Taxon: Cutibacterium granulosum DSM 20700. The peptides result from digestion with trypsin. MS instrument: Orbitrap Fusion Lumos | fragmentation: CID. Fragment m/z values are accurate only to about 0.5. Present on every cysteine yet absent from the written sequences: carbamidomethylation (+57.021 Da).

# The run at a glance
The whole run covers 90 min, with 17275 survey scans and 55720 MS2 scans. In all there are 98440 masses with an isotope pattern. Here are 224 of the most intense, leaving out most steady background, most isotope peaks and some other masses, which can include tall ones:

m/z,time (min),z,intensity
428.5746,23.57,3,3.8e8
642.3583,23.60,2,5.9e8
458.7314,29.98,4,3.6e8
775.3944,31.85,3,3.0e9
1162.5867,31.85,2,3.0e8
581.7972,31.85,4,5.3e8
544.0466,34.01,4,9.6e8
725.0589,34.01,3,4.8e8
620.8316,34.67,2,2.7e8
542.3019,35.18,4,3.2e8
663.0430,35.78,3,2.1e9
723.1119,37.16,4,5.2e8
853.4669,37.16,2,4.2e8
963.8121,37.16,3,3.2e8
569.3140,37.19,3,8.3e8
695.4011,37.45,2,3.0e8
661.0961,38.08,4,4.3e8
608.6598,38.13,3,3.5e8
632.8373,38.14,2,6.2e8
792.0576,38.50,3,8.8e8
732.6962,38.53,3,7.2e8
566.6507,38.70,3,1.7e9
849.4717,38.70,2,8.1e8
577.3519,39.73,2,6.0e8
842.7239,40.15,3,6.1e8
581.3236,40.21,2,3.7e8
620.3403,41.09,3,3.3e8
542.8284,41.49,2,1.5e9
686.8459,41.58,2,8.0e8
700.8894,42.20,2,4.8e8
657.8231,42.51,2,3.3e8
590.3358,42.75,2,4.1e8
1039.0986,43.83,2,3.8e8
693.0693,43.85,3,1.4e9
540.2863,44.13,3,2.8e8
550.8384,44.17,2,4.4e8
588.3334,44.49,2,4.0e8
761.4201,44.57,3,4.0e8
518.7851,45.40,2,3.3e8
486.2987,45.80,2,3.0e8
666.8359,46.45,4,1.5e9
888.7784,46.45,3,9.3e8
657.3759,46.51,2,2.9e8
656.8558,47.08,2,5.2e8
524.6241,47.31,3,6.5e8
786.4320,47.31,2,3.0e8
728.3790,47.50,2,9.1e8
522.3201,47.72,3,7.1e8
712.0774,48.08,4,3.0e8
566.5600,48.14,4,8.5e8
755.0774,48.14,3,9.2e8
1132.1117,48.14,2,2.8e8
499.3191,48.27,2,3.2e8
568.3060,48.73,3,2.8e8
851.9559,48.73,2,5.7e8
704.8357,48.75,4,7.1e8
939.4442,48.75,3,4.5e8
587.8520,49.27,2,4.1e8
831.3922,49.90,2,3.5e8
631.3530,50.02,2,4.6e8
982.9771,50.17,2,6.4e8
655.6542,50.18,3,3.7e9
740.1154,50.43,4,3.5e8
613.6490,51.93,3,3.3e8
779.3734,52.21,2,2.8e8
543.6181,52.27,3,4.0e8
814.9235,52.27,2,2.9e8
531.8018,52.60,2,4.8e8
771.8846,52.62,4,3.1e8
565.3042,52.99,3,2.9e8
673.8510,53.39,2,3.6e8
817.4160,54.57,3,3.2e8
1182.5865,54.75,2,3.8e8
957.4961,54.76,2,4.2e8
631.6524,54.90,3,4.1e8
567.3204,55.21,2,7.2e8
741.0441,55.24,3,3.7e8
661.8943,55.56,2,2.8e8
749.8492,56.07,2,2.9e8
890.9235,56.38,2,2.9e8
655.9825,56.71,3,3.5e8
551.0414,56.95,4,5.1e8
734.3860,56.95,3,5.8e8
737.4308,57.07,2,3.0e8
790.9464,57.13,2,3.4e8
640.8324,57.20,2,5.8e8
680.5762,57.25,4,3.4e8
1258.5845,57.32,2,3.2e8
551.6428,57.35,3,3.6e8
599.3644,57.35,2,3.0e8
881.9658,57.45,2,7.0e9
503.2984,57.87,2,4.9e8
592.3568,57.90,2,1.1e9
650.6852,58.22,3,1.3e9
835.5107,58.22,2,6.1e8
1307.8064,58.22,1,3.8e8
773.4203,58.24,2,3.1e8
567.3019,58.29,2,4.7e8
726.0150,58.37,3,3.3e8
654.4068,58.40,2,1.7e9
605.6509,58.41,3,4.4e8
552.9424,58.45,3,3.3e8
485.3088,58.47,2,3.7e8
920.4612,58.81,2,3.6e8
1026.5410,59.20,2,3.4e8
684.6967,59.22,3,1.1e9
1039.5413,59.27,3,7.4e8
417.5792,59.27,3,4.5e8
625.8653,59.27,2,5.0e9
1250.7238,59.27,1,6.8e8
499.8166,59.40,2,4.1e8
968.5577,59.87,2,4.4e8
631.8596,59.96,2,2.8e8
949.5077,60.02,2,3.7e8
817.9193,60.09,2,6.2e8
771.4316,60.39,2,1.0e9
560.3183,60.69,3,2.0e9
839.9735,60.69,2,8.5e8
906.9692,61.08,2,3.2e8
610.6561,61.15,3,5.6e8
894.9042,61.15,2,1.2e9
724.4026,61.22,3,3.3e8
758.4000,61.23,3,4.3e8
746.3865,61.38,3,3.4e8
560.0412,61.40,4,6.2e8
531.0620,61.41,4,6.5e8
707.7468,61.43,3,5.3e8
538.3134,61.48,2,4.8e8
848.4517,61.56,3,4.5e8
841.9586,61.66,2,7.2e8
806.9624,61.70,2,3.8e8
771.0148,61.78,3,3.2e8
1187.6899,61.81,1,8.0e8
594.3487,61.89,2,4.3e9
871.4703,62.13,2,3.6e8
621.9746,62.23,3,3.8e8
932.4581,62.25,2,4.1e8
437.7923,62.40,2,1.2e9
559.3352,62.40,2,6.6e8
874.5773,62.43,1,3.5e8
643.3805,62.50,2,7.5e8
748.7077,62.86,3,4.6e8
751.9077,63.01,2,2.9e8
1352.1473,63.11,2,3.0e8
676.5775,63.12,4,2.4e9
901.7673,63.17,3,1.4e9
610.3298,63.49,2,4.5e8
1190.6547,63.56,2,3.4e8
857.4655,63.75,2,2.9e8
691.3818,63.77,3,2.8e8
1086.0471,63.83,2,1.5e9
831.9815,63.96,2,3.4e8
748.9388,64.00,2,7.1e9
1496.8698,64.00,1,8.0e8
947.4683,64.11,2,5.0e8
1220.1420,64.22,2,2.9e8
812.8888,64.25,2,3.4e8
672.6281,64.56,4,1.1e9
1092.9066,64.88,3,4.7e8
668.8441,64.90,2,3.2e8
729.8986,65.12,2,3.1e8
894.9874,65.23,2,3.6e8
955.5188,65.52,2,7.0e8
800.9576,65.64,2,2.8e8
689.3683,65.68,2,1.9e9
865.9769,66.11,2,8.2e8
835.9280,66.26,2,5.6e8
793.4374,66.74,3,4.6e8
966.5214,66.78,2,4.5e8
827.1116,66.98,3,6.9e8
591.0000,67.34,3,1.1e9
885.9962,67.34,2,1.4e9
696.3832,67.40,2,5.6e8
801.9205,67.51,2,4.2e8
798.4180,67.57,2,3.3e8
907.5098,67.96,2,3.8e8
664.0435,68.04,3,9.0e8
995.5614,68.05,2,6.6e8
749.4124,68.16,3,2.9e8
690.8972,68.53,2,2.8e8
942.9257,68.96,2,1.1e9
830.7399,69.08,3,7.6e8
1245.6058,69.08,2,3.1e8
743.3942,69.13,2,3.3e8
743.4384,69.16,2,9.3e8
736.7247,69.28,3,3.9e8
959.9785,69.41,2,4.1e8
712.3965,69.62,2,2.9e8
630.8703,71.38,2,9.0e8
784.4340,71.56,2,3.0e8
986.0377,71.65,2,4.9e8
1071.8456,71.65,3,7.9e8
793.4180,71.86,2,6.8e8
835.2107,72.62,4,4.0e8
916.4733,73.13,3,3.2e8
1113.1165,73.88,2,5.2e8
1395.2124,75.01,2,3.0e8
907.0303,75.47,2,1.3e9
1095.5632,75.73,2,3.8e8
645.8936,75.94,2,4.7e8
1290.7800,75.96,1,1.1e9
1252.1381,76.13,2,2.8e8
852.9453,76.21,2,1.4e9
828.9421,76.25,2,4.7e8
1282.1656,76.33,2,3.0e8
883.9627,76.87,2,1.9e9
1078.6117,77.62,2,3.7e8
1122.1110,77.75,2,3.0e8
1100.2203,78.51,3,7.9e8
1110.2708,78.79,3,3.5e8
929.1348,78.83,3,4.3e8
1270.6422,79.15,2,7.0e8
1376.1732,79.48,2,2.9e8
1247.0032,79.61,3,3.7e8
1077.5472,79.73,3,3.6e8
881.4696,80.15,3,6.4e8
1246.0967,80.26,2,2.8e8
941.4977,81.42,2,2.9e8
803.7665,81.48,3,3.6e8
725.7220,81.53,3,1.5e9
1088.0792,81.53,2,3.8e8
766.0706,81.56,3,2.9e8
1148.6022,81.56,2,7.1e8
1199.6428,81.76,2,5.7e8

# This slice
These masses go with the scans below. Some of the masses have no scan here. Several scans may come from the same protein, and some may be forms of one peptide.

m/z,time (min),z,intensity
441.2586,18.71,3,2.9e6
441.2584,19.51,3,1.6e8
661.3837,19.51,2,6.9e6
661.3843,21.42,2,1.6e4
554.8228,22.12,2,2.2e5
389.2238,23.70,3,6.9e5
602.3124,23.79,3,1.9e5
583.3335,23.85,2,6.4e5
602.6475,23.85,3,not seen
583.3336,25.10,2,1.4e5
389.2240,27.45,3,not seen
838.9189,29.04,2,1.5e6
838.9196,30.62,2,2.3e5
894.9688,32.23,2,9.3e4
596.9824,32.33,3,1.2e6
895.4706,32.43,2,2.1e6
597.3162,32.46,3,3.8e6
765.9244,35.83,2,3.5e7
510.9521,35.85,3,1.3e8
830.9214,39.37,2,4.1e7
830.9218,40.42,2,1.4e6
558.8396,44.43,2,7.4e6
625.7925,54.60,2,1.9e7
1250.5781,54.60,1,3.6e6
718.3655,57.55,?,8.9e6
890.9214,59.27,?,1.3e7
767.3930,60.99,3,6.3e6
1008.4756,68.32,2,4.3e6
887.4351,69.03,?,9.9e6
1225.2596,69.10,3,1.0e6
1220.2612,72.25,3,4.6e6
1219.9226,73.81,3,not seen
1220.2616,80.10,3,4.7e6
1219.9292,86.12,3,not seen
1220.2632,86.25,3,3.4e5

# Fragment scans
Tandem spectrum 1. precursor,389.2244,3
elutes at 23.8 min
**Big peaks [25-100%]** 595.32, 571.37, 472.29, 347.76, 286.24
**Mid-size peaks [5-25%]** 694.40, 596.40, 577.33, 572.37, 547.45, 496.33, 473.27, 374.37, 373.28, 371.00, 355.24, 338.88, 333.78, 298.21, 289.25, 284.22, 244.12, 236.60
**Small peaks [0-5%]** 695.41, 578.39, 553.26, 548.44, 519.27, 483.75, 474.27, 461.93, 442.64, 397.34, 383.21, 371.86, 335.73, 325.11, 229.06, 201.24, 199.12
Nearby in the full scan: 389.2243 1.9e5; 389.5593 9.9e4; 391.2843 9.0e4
Suggested sequence: GSHITVVVEPK (99%)
Peaks accounted for:
y2	244.12
y5^2	286.24
b6-18^2	289.25
b6^2	298.21
y6^2	335.73
b7-18^2	338.88
b7^2	347.76
y3-18	355.24
y3	373.28
b8^2	397.34
b9^2	461.93
y4	472.29
y4 13C	473.27
b5	496.33
y5	571.37
y5 13C	572.37
b6-18	577.33
b6-18 13C	578.39
b6	595.32
b6 13C	596.40
b7	694.40
b7 13C	695.41

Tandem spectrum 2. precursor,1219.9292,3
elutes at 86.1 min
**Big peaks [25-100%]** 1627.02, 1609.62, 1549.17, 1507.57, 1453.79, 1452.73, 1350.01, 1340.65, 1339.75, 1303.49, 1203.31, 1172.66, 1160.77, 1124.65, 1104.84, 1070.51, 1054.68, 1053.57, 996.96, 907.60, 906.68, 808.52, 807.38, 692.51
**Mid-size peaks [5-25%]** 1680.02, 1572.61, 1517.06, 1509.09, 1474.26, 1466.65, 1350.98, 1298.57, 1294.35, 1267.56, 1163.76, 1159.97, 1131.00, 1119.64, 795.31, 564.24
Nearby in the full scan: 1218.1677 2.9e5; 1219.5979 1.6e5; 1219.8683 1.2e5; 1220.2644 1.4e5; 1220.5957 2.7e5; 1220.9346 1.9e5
Suggested sequence: VIASAMANAEQTEGLRGDDLYISQAFVDEGVTMR (90%)
Peaks accounted for:
y6	692.51
y7	807.38
y7 13C	808.52
y8	906.68
y9	1053.57
y9 13C	1054.68
y10	1124.65
b22^2	1159.97
b24^2	1267.56
b25-18^2	1294.35
b13-18	1298.57
b25^2	1303.49
y12	1339.75
y12 13C	1340.65
y13	1452.73
y13 13C	1453.79
y27^2	1507.57

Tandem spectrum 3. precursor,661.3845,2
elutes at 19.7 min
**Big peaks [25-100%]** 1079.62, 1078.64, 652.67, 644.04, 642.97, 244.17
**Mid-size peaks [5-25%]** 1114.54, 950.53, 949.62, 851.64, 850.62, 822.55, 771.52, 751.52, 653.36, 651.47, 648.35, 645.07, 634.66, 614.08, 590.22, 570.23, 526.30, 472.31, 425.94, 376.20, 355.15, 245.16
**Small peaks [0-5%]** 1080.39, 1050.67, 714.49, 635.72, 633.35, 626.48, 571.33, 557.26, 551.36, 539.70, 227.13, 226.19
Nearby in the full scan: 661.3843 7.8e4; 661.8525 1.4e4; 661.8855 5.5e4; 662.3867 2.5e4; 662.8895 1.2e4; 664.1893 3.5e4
Against scan 1, the neutral mass is about 156.10 Da heavier. Shared peaks include that scan's y2 and y4. Moved by the same mass, divided by the ion's charge: scan 1's b6 to 751.52 (b7 here), b7 to 850.62 (b8 here), b7^2 to 425.94 (b8^2 here).
Suggested sequence: RGSHITVVVEPK (99%)
Peaks accounted for:
y2-18	226.19
y2-17	227.13
y2	244.17
b8^2	425.94
y4	472.31
b5	551.36
p-18^2	652.67
b7	751.52
y7	771.52
a8	822.55
b8	850.62
b8 13C	851.64
b9	949.62
b9 13C	950.53
a10	1050.67
b10	1078.64
b10 13C	1079.62

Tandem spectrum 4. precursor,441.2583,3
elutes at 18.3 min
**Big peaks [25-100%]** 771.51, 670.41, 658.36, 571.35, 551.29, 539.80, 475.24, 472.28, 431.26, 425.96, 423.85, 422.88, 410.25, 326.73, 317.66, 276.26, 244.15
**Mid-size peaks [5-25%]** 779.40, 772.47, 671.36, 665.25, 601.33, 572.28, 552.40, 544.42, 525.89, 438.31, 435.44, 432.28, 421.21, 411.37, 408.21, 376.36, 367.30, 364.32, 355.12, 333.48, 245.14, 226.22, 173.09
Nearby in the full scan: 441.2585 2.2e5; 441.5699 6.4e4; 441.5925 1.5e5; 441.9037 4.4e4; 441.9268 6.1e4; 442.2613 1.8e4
Same neutral mass as scan 3, in a different charge state. The peaks in common include scan 3's b5, b8^2, y2, y4 and y7.
Suggested sequence: RGSHITVVVEPK (99%)
Peaks accounted for:
y2-18	226.22
y2	244.15
b5^2	276.26
b6^2	326.73
b7-18^2	367.30
b7^2	376.36
b4-17	421.21
b8^2	425.96
p-18^3	435.44
b4	438.31
y4	472.28
b9^2	475.24
b10^2	539.80
b5	551.29
b5 13C	552.40
y5	571.35
y5 13C	572.28
y6	670.41
y6 13C	671.36
y7	771.51
y7 13C	772.47

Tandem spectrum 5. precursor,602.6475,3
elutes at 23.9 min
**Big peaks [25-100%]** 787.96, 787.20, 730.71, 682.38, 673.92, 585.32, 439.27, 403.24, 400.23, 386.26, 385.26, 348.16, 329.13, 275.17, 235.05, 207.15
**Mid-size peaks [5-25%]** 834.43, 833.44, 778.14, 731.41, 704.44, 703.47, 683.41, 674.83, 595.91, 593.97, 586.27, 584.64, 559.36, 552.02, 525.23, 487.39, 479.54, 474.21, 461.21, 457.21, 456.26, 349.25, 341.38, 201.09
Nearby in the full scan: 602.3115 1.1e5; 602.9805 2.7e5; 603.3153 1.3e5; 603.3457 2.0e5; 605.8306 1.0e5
Suggested sequence: KVIASAM[Oxidation]ANAEQTEGLR as its M+1 isotope (40%)
Peaks accounted for:
b4^2	207.15
b3	341.38
y4-18	456.26
y4-17	457.21
y4	474.21
b10^2	487.39
b11^2	552.02
y6	703.47
b14^2	730.71

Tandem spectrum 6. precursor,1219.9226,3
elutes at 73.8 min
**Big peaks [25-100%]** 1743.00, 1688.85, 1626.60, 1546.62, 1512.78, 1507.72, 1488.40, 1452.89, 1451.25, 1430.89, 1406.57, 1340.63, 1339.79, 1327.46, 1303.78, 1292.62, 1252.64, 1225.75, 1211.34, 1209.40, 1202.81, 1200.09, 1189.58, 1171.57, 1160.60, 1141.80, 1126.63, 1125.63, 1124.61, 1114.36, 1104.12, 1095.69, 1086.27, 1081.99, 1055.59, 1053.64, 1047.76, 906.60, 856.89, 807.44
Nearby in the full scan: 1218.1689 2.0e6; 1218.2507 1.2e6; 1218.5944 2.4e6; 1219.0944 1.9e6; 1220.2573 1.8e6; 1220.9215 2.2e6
The same precursor as scan 2, but 12 min earlier. Shared peaks include that scan's y7, y8, y9, y10, y12, y13 and y27^2.
Suggested sequence: VIASAMANAEQTEGLRGDDLYISQAFVDEGVTMR (90%)
Peaks accounted for:
y7	807.44
y8	906.60
y9	1053.64
y10	1124.61
y21^2	1171.57
y11	1252.64
y12	1339.79
y12 13C	1340.63
y13	1452.89
y27^2	1507.72
b31^2	1626.60

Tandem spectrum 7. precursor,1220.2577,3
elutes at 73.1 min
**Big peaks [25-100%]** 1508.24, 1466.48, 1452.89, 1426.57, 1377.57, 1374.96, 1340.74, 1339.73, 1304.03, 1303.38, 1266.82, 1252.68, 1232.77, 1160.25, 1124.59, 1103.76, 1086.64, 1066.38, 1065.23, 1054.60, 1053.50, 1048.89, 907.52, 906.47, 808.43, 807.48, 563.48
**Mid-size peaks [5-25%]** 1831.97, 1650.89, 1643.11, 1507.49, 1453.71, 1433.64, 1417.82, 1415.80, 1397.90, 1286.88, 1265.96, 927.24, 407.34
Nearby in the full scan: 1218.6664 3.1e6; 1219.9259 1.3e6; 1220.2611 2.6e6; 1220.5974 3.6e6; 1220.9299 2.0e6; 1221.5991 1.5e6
Suggested sequence: VIASAMANAEQTEGLR[Deamidated]GDDLYISQAFVDEGVTMR (25%) or VIASAMANAEQ[Deamidated]TEGLRGDDLYISQAFVDEGVTMR (10%)
Positional isomers that this scan does not fully resolve.
Peaks accounted for, taking the likeliest candidate:
y3	407.34
y5	563.48
y7	807.48
y7 13C	808.43
y8	906.47
y8 13C	907.52
y9	1053.50
y9 13C	1054.60
b11	1086.64
y10	1124.59
y11	1252.68
b25^2	1304.03
y12	1339.73
y12 13C	1340.74
b26^2	1377.57
y25^2	1415.80
b27-18^2	1417.82
b27^2	1426.57
y13	1452.89
y13 13C	1453.71
y27^2	1508.24

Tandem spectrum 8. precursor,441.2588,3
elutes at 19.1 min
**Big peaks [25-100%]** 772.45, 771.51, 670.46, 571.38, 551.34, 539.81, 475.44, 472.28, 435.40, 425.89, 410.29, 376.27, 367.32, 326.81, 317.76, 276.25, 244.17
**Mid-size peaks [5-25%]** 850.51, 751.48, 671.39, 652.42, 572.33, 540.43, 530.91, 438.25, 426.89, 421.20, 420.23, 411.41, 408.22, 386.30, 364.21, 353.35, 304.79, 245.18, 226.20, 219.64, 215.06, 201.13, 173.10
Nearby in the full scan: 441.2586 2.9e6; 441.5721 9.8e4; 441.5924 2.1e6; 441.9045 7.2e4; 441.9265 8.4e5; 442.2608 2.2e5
Same neutral mass as scan 3, at another charge. The peaks in common include scan 3's b5, b7, b8, b8^2, y2, y4 and y7.
Suggested sequence: RGSHITVVVEPK (99%)
Peaks accounted for:
b4^2	219.64
y2-18	226.20
y2	244.17
b5^2	276.25
b6^2	326.81
b7-18^2	367.32
b7^2	376.27
y7^2	386.30
b4-18	420.23
b8^2	425.89
p-18^3	435.40
b4	438.25
y4	472.28
b9^2	475.44
b10-18^2	530.91
b10^2	539.81
b5	551.34
y5	571.38
y5 13C	572.33
b6	652.42
y6	670.46
y6 13C	671.39
b7	751.48
y7	771.51
y7 13C	772.45
b8	850.51

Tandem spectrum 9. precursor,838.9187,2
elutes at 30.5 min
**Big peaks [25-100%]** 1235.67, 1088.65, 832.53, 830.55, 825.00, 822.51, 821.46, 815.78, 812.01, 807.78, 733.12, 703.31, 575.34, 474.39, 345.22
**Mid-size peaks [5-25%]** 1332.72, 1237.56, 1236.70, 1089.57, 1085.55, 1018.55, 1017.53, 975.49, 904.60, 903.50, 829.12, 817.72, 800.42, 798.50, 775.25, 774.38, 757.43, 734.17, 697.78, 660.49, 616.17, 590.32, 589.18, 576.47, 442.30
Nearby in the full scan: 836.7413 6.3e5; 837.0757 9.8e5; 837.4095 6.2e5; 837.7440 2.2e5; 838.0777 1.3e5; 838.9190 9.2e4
Suggested sequence: VIASAM[Oxidation]ANAEQTEGLR (99%)
Peaks accounted for:
y3	345.22
b5	442.30
y4	474.39
y5	575.34
b6	589.18
b7	660.49
y6	703.31
y14^2	733.12
b8-17	757.43
b8	774.38
b8 13C	775.25
y7	832.53
y8	903.50
y9	1017.53
b11-17	1085.55
y10	1088.65
y10 13C	1089.57
y11	1235.67
y11 13C	1236.70
b13	1332.72

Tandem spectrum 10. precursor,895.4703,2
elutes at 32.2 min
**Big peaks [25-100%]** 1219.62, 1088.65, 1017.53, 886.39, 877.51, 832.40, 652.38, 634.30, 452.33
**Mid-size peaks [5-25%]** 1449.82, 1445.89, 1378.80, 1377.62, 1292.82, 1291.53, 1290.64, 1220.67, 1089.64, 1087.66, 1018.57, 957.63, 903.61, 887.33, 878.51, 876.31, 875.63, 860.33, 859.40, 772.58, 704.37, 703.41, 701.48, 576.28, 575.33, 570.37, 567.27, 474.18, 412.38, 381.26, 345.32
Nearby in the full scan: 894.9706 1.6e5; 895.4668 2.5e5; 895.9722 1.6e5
Suggested sequence: KVIASAMANAEQTEGLR as its M+1 isotope (98%)
Peaks accounted for:
y3	345.32
b4	412.38
y8^2	452.33
y4	474.18
b6	570.37
y5	575.33
y5 13C	576.28
b7	701.48
y6	703.41
b8 or y15-18^2	772.58
y7	832.40
y8	903.61
b10	957.63
y9	1017.53
y9 13C	1018.57
y10	1088.65
y10 13C	1089.64
y11	1219.62
y11 13C	1220.67
y12	1290.64
y12 13C	1291.53
y13	1377.62
y13 13C	1378.80

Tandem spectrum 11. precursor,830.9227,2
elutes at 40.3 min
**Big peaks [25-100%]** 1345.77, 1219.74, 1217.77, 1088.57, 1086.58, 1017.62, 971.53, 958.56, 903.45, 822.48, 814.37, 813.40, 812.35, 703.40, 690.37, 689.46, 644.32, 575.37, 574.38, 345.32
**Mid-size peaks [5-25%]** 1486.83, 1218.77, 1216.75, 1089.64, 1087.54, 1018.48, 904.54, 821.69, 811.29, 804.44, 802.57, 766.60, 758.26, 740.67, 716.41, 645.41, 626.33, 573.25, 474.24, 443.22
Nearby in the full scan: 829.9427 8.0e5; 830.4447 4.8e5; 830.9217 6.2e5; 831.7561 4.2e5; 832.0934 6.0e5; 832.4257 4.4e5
Against scan 9, the neutral mass is about 15.99 Da lighter. Shared peaks include that scan's y3, y4, y5, y6, y8, y9 and y10. Shifted by that mass: scan 9's b6 to 573.25, b7 to 644.32, y11 to 1219.74.
Suggested sequence: VIASAMANAEQTEGLR (99%)
Peaks accounted for:
y3	345.32
y8-18^2	443.22
y4	474.24
b6	573.25
y5	575.37
b7-18	626.33
b7	644.32
b7 13C	645.41
y13^2	689.46
y6	703.40
b9-17	812.35
y8	903.45
y8 13C	904.54
b10	958.56
y9	1017.62
y9 13C	1018.48
b11	1086.58
b11 13C	1087.54
y10	1088.57
y10 13C	1089.64
y11	1219.74
b15	1486.83

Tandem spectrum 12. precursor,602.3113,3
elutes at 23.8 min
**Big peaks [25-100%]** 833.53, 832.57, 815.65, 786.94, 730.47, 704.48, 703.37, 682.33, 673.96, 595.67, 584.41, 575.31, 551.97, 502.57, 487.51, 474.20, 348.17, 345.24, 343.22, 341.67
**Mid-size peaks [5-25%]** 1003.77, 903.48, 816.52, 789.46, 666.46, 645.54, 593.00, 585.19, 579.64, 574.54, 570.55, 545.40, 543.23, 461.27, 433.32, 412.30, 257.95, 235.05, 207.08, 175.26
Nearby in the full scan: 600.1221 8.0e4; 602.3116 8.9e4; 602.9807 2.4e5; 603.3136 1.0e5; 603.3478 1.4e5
Compared with scan 9, the neutral mass is about 128.09 Da heavier. The peaks in common include scan 9's y3, y4, y5, y6, y7 and y8.
Suggested sequence: KVIASAM[Oxidation]ANAEQTEGLR (99%)
Peaks accounted for:
y1	175.26
y3	345.24
b4	412.30
y4	474.20
b10^2	487.51
b11^2	551.97
y5	575.31
b13^2	666.46
y6	703.37
y6 13C	704.48
y15^2	789.46
y7	832.57
y8	903.48

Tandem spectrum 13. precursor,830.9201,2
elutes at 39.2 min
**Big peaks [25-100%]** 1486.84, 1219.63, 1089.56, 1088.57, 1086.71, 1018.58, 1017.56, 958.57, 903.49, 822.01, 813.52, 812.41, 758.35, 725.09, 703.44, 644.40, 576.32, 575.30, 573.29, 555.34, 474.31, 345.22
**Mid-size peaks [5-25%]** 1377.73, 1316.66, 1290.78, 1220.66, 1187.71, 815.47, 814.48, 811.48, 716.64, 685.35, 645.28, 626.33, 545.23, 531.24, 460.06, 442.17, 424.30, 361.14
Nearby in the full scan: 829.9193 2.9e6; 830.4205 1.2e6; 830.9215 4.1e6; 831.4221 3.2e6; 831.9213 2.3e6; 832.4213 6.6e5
The same precursor as scan 11. Recurring here: scan 11's y3, y4, y5, y6, y8, y9, y10 and y11.
Suggested sequence: VIASAMANAEQTEGLR (99%)
Peaks accounted for:
y3	345.22
b5-18	424.30
y4	474.31
y10^2 or a6	545.23
b6-18	555.34
b6	573.29
y5	575.30
y5 13C	576.32
b7-18	626.33
b7	644.40
b7 13C	645.28
y6-18	685.35
y6	703.44
y14^2	725.09
b8	758.35
b9-18	811.48
b9-17	812.41
p-18^2	822.01
y8	903.49
b10	958.57
y9	1017.56
y9 13C	1018.58
b11	1086.71
y10	1088.57
y10 13C	1089.56
b12	1187.71
y11	1219.63
y11 13C	1220.66
y12	1290.78
b13	1316.66
y13	1377.73
b15	1486.84

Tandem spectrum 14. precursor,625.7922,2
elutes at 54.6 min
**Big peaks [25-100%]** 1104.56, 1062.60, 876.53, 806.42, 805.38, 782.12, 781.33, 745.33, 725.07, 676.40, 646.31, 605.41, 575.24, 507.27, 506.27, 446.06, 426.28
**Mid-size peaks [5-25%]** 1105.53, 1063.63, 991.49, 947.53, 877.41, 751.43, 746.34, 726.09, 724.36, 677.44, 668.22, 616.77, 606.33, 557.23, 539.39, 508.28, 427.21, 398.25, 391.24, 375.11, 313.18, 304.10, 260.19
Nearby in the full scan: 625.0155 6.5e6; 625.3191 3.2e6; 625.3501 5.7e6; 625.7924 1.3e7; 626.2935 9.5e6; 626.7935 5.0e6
Suggested sequence: GMDAAEAVDMLK (99%)
Peaks accounted for:
y2	260.19
b3	304.10
b4	375.11
y3	391.24
b5	446.06
y4	506.27
y4 13C	507.27
b6-18	557.23
b6	575.24
y5	605.41
y5 13C	606.33
p-18^2	616.77
b7	646.31
y6	676.40
y6 13C	677.44
b8	745.33
b8 13C	746.34
y7	805.38
y7 13C	806.42
y8	876.53
y8 13C	877.41
y9	947.53
b10	991.49
y10	1062.60
y10 13C	1063.63
b11	1104.56
b11 13C	1105.53

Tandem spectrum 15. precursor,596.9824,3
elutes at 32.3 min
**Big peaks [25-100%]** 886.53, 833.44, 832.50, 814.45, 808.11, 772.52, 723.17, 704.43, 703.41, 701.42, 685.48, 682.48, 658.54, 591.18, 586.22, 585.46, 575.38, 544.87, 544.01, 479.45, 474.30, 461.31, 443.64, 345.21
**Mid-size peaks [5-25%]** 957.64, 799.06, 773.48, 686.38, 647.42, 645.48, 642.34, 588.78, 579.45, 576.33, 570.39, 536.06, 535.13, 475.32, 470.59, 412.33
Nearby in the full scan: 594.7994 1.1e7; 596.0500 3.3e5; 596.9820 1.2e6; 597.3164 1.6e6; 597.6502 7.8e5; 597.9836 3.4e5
Compared with scan 12, this peptide measures about 15.99 Da lighter. The peaks in common include that scan's b4, y3, y4, y5, y6 and y7. Shifted by that mass, divided by the ion's charge: that scan's b10^2 to 479.45, b11^2 to 544.01, b13^2 to 658.54.
Suggested sequence: KVIASAMANAEQTEGLR (99%)
Peaks accounted for:
y3	345.21
b4	412.33
y4	474.30
y4 13C	475.32
b10^2	479.45
b11^2	544.01
b6	570.39
y5	575.38
y5 13C	576.33
p-18^3	591.18
b13^2	658.54
y6-18	685.48
b7	701.42
y6	703.41
y6 13C	704.43
b14^2	723.17
b8	772.52
b8 13C	773.48
b16-18^2	799.06
b16^2	808.11
y7-18	814.45
y7	832.50
y7 13C	833.44
b9	886.53
b10	957.64

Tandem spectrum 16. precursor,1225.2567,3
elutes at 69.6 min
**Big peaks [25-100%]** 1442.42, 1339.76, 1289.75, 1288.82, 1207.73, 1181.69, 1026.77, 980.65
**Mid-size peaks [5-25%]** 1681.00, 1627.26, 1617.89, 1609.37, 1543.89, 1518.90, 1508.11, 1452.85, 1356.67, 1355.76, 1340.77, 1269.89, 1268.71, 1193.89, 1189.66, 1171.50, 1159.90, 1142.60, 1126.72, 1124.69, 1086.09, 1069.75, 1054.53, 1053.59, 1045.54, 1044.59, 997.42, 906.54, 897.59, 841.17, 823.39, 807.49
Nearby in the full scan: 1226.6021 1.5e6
Compared with scan 2, the neutral mass is about 15.98 Da heavier. Recurring here: scan 2's y7, y8, y9, y10, y12 and y13.
Suggested sequence: VIASAM[Oxidation]ANAEQTEGLRGDDLYISQAFVDEGVTMR (90%)
Peaks accounted for:
y7	807.49
y8	906.54
y9	1053.59
y10	1124.69
y21^2	1171.50
y12	1339.76
y12 13C	1340.77
y13	1452.85
y27^2	1508.11

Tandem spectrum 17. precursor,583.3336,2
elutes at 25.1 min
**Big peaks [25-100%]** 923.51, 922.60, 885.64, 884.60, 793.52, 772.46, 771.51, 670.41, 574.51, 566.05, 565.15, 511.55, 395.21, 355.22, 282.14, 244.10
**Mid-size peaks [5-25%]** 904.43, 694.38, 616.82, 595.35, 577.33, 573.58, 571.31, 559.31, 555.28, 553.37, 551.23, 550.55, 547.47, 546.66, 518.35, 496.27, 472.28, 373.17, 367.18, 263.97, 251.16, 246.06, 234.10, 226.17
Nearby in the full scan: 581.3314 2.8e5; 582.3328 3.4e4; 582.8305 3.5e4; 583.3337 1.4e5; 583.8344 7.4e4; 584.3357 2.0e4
The same neutral mass as scan 1, in a different charge state. The peaks in common include that scan's b5, b6, b7, y2, y3, y4 and y5.
Suggested sequence: GSHITVVVEPK (99%)
Peaks accounted for:
y2-18	226.17
y2	244.10
b3	282.14
y3-18	355.22
a4	367.18
y3	373.17
b4	395.21
y4	472.28
b5	496.27
y9^2	511.55
y5-18	553.37
y5	571.31
p-18^2	574.51
b6-18	577.33
b6	595.35
y6	670.41
b7	694.38
y7	771.51
y7 13C	772.46
b8	793.52
y8	884.60
y8 13C	885.64
b9-18	904.43
b9	922.60
b9 13C	923.51

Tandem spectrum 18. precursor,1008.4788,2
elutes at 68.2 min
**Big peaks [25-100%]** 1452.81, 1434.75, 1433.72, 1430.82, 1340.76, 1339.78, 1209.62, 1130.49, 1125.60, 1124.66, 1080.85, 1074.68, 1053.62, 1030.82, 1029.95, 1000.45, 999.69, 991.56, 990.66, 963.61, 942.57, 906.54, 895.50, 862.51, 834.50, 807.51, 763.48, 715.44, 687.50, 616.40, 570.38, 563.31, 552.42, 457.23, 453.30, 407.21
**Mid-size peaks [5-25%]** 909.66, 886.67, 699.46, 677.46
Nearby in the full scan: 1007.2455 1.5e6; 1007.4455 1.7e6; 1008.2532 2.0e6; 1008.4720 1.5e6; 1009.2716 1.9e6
Compared with scan 6, the neutral mass is about 1641.80 Da lighter. Shared peaks include scan 6's y7, y8, y9, y10, y12 and y13.
Suggested sequence: GDDLYISQAFVDEGVTMR (90%)
Peaks accounted for:
y3	407.21
y5	563.31
b6	677.46
y7	807.51
y8	906.54
b9	963.61
p-18^2	999.69
y9	1053.62
y10	1124.66
y10 13C	1125.60
b11	1209.62
y12	1339.78
y12 13C	1340.76
y13	1452.81

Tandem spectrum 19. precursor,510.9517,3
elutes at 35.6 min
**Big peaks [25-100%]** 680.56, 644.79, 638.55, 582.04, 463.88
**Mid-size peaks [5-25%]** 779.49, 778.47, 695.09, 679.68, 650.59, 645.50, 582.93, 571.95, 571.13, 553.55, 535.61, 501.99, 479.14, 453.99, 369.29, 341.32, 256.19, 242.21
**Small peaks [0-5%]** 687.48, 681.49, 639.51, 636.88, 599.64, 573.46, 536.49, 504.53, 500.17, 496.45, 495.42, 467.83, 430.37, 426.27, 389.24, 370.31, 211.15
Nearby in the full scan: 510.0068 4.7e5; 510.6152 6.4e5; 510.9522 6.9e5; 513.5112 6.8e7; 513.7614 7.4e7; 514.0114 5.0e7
Suggested sequence: AALLGDRPGSYAIAR (99%)
Peaks accounted for:
b3	256.19
b4 or y7^2	369.29
y4	430.37
y13^3	463.88
y10^2	553.55
y11^2	582.04
y12^2	638.55
y6	680.56
y6 13C	681.49
y13^2	695.09

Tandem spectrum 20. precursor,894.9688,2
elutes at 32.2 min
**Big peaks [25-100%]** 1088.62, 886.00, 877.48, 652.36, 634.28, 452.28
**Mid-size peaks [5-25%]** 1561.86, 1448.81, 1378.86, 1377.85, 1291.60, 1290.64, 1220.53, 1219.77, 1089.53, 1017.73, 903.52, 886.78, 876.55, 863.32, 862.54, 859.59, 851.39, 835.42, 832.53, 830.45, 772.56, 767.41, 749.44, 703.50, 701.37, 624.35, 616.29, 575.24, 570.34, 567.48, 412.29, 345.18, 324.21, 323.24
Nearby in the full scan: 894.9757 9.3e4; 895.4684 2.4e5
The same neutral mass as scan 15, at another charge and at about the same time. Shared peaks include that scan's b4, b6, b7, b8, y3, y5, y6 and y7.
Suggested sequence: KVIASAMANAEQTEGLR (99%)
Peaks accounted for:
b3-18	323.24
b3-17	324.21
y3	345.18
b4	412.29
y8^2	452.28
b6	570.34
y5	575.24
b7	701.37
y6	703.50
b8	772.56
y7	832.53
p-18^2	886.00
y8	903.52
y9	1017.73
y10	1088.62
y10 13C	1089.53
y11	1219.77
y12	1290.64
y12 13C	1291.60
y13	1377.85
y13 13C	1378.86
y14	1448.81
y15	1561.86

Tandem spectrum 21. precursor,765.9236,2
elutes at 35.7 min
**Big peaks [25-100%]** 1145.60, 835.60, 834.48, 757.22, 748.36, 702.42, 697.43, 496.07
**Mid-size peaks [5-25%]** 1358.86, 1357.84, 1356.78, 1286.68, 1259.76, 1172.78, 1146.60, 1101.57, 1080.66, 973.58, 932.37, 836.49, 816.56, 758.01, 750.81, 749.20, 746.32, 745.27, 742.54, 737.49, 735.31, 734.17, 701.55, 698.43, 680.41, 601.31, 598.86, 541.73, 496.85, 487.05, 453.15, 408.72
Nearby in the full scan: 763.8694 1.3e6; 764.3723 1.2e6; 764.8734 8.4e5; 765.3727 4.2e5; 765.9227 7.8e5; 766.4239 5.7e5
Suggested sequence: AALLGDRPGSYAIAR (99%)
Peaks accounted for:
y8-18^2	408.72
y9-18^2	487.05
y9^2	496.07
y6	680.41
b7	697.43
y7	737.49
p-18^2	757.22
y8-18	816.56
y8	834.48
y9-17	973.58
b11	1101.57
y11-17	1145.60
y11-17 13C	1146.60
b12	1172.78
b14	1356.78

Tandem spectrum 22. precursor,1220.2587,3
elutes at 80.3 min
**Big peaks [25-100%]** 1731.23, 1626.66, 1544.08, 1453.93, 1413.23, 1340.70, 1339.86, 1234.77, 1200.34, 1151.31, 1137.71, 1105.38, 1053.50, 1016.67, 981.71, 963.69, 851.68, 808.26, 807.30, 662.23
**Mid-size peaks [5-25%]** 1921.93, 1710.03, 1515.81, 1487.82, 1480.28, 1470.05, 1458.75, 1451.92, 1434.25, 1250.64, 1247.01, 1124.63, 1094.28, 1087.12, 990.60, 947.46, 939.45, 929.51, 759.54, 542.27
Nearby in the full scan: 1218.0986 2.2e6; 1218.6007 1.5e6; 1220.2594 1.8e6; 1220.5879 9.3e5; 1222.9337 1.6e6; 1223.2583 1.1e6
Suggested sequence: VIASAMANAEQTEGLR[Deamidated]GDDLYISQAFVDEGVTMR (30%) or VIASAMANAEQTEGLRGDDLYISQ[Deamidated]AFVDEGVTMR (5%)
Positional isomers that this scan does not fully resolve.
Peaks accounted for, taking the likeliest candidate:
y7	807.30
y9	1053.50
y19^2	1087.12
y10	1124.63
y12	1339.86
y12 13C	1340.70
a15	1458.75
y28^2	1544.08
b31^2	1626.66

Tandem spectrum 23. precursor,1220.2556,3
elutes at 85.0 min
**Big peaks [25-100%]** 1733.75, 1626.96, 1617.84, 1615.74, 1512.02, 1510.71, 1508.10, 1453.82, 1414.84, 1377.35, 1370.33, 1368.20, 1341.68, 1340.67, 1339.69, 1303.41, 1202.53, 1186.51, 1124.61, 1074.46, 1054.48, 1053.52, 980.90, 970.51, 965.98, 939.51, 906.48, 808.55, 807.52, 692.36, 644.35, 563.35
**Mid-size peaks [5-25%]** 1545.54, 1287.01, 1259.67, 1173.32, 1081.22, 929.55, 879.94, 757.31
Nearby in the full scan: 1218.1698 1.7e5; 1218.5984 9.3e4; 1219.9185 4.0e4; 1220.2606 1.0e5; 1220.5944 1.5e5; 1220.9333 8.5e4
Relative to scan 2, the neutral mass is about 0.98 Da heavier. Recurring here: that scan's y6, y7, y8, y9, y10 and y12.
Suggested sequence: VIASAMANAEQTEGLR[Deamidated]GDDLYISQAFVDEGVTMR (70%) or VIASAMAN[Deamidated]AEQTEGLRGDDLYISQAFVDEGVTMR (10%)
Positional isomers that this scan does not fully resolve.
Peaks accounted for, taking the likeliest candidate:
y5	563.35
b7	644.35
y6	692.36
y7	807.52
y8	906.48
b19^2	965.98
y9	1053.52
y9 13C	1054.48
y10	1124.61
y23^2	1287.01
y12	1339.69
y12 13C	1340.67
b26-18^2	1368.20
b26^2	1377.35
y27^2	1508.10
y14	1615.74
b31-18^2	1617.84
b31^2	1626.96
b33-18^2	1733.75

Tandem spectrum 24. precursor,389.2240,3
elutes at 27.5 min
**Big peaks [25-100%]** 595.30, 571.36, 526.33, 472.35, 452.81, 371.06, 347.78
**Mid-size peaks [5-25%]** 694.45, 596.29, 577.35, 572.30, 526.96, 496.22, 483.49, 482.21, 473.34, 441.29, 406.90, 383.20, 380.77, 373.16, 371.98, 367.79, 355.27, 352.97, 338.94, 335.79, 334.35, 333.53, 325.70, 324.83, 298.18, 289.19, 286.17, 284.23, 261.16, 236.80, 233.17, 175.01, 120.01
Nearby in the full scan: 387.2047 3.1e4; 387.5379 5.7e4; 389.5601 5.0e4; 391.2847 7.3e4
Same precursor as scan 1, but 4 min later. Recurring here: that scan's b6, b6^2, b7, b7^2, y4, y5, y5^2 and y6^2.
Suggested sequence: GSHITVVVEPK (90%)
Peaks accounted for:
y4^2	236.80
y5^2	286.17
b6-18^2	289.19
b6^2	298.18
y6^2	335.79
b7-18^2	338.94
b7^2	347.78
y3-18	355.27
p-18^3	383.20
b9-18^2	452.81
y4	472.35
y4 13C	473.34
b5	496.22
y5	571.36
y5 13C	572.30
b6-18	577.35
b6	595.30
b6 13C	596.29
b7	694.45

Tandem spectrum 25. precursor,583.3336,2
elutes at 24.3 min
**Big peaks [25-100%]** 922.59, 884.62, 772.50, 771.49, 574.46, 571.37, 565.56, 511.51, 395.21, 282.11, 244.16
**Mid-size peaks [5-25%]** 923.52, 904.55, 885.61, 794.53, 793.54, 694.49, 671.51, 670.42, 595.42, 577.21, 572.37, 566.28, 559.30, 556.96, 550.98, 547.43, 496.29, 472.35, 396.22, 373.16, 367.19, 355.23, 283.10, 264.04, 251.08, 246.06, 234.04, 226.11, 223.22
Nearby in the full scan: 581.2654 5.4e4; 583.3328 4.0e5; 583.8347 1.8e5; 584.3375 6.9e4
Same precursor as scan 17. Shared peaks include scan 17's y2, y3, y4, y5, y6, y7, y8 and y9^2.
Suggested sequence: GSHITVVVEPK (99%)
Peaks accounted for:
y2-18	226.11
y2	244.16
b3-18	264.04
b3	282.11
y3-18	355.23
a4	367.19
y3	373.16
b4	395.21
b4 13C	396.22
y4	472.35
b5	496.29
y9^2	511.51
y5	571.37
y5 13C	572.37
p-18^2	574.46
b6	595.42
y6	670.42
y6 13C	671.51
b7	694.49
y7	771.49
y7 13C	772.50
b8	793.54
b8 13C	794.53
y8	884.62
y8 13C	885.61
b9-18	904.55
b9	922.59
b9 13C	923.52

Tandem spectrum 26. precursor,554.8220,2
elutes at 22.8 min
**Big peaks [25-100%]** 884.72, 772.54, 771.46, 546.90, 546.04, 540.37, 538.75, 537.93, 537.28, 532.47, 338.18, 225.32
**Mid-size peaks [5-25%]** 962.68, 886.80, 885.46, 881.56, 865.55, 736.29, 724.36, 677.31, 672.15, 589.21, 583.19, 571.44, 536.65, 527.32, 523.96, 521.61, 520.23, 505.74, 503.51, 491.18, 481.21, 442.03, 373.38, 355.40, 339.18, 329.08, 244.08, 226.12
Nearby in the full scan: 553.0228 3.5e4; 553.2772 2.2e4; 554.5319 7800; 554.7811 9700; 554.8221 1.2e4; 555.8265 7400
Compared with scan 1, the neutral mass is about 57.02 Da lighter. The peaks in common include scan 1's y2, y3 and y5.
Suggested sequence: SHITVVVEPK (99%)
Peaks accounted for:
b2	225.32
y2	244.08
b3	338.18
y3-18	355.40
y3	373.38
p-18^2	546.04
y5	571.44
y7	771.46
y7 13C	772.54
b8	865.55
y8	884.72
b9	962.68

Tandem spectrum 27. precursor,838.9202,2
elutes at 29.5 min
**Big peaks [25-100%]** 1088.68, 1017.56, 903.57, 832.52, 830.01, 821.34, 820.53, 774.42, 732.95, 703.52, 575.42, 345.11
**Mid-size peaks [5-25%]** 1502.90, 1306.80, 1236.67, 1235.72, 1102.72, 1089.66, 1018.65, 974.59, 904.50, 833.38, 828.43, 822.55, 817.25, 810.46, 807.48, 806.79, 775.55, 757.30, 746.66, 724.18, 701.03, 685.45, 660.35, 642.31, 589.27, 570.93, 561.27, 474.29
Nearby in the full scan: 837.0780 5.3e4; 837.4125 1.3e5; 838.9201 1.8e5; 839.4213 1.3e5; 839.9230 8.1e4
Same precursor as scan 9. Shared peaks include that scan's y5, y6, y7, y8, y9, y10, y11 and y14^2.
Suggested sequence: VIASAM[Oxidation]ANAEQTEGLR (99%)
Peaks accounted for:
y3	345.11
y4	474.29
a6	561.27
y5	575.42
b6	589.27
b7-18	642.31
b7	660.35
y6-18	685.45
y6	703.52
y14-18^2	724.18
y14^2	732.95
b8-17	757.30
b8	774.42
b8 13C	775.55
b9-17	828.43
p-18^2	830.01
y7	832.52
y7 13C	833.38
y8	903.57
y8 13C	904.50
b10	974.59
y9	1017.56
y9 13C	1018.65
y10	1088.68
y10 13C	1089.66
b11	1102.72
y11	1235.72
y11 13C	1236.67
y12	1306.80
b15	1502.90

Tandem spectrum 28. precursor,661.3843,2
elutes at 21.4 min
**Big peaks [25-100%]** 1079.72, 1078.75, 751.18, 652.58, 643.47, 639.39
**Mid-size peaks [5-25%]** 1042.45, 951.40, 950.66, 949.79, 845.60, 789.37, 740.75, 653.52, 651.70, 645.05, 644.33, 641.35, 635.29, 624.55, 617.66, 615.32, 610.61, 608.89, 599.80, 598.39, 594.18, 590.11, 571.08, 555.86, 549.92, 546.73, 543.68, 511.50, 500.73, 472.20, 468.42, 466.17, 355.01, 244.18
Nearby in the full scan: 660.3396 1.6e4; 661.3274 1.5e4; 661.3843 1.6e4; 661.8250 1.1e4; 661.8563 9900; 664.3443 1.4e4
The same precursor as scan 3, but 2 min later. Shared peaks include that scan's b9, b10, y2 and y4.
Suggested sequence: RGSHITVVVEPK (98%)
Peaks accounted for:
y2	244.18
y4	472.20
y9^2	511.50
b6-17	635.29
p-18^2	652.58
b9	949.79
b9 13C	950.66
b10	1078.75

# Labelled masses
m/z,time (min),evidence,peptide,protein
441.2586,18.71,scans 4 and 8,RGSHITVVVEPK,rplV
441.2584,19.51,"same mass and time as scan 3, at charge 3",RGSHITVVVEPK,rplV
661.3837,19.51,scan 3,RGSHITVVVEPK,rplV
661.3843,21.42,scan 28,RGSHITVVVEPK,rplV
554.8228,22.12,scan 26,SHITVVVEPK,rplV
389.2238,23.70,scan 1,GSHITVVVEPK,rplV
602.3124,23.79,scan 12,KVIASAM[Oxidation]ANAEQTEGLR,rplV
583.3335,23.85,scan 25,GSHITVVVEPK,rplV
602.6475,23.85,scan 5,KVIASAM[Oxidation]ANAEQTEGLR as its M+1 isotope (only a guess),"rplV, if the peptide is right"
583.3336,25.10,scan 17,GSHITVVVEPK,rplV
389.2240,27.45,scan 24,GSHITVVVEPK,rplV
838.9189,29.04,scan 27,VIASAM[Oxidation]ANAEQTEGLR,rplV
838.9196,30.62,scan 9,VIASAM[Oxidation]ANAEQTEGLR,rplV
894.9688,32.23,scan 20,KVIASAMANAEQTEGLR,rplV
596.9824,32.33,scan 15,KVIASAMANAEQTEGLR,rplV
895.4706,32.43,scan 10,KVIASAMANAEQTEGLR as its M+1 isotope,rplV
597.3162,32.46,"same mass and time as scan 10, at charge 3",KVIASAMANAEQTEGLR as its M+1 isotope,rplV
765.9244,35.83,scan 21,AALLGDRPGSYAIAR,rplV
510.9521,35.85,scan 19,AALLGDRPGSYAIAR,rplV
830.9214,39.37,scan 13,VIASAMANAEQTEGLR,rplV
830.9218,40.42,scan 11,VIASAMANAEQTEGLR,rplV
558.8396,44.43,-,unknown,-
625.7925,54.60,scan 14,GMDAAEAVDMLK,rplV
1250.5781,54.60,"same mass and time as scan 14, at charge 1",GMDAAEAVDMLK,rplV
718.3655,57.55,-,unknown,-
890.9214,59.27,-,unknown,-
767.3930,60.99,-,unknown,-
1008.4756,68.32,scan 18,GDDLYISQAFVDEGVTMR,rplV
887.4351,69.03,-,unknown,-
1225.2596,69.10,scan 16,VIASAM[Oxidation]ANAEQTEGLRGDDLYISQAFVDEGVTMR,rplV
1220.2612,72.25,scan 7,VIASAMANAEQTEGLR[Deamidated]GDDLYISQAFVDEGVTMR (only a guess),"rplV, if the peptide is right"
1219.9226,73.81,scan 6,VIASAMANAEQTEGLRGDDLYISQAFVDEGVTMR,rplV
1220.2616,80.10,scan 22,VIASAMANAEQTEGLR[Deamidated]GDDLYISQAFVDEGVTMR (only a guess),"rplV, if the peptide is right"
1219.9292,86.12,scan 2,VIASAMANAEQTEGLRGDDLYISQAFVDEGVTMR,rplV
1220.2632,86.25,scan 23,VIASAMANAEQTEGLR[Deamidated]GDDLYISQAFVDEGVTMR (site uncertain),rplV

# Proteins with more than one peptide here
- Scans 1, 2, 3, 4, 6, 8, 9, 10, 11, 12, 13, 14, 15, 16, 17, 18, 19, 20, 21, 23, 24, 25, 26, 27 and 28: 9 peptides of Large ribosomal subunit protein uL22 (rplV, U1G9Q9). These scans cover residues 12-26, 44-55, 67-101 and 117-128 of its 154 residues. Scans 5, 7 and 22 may belong here too.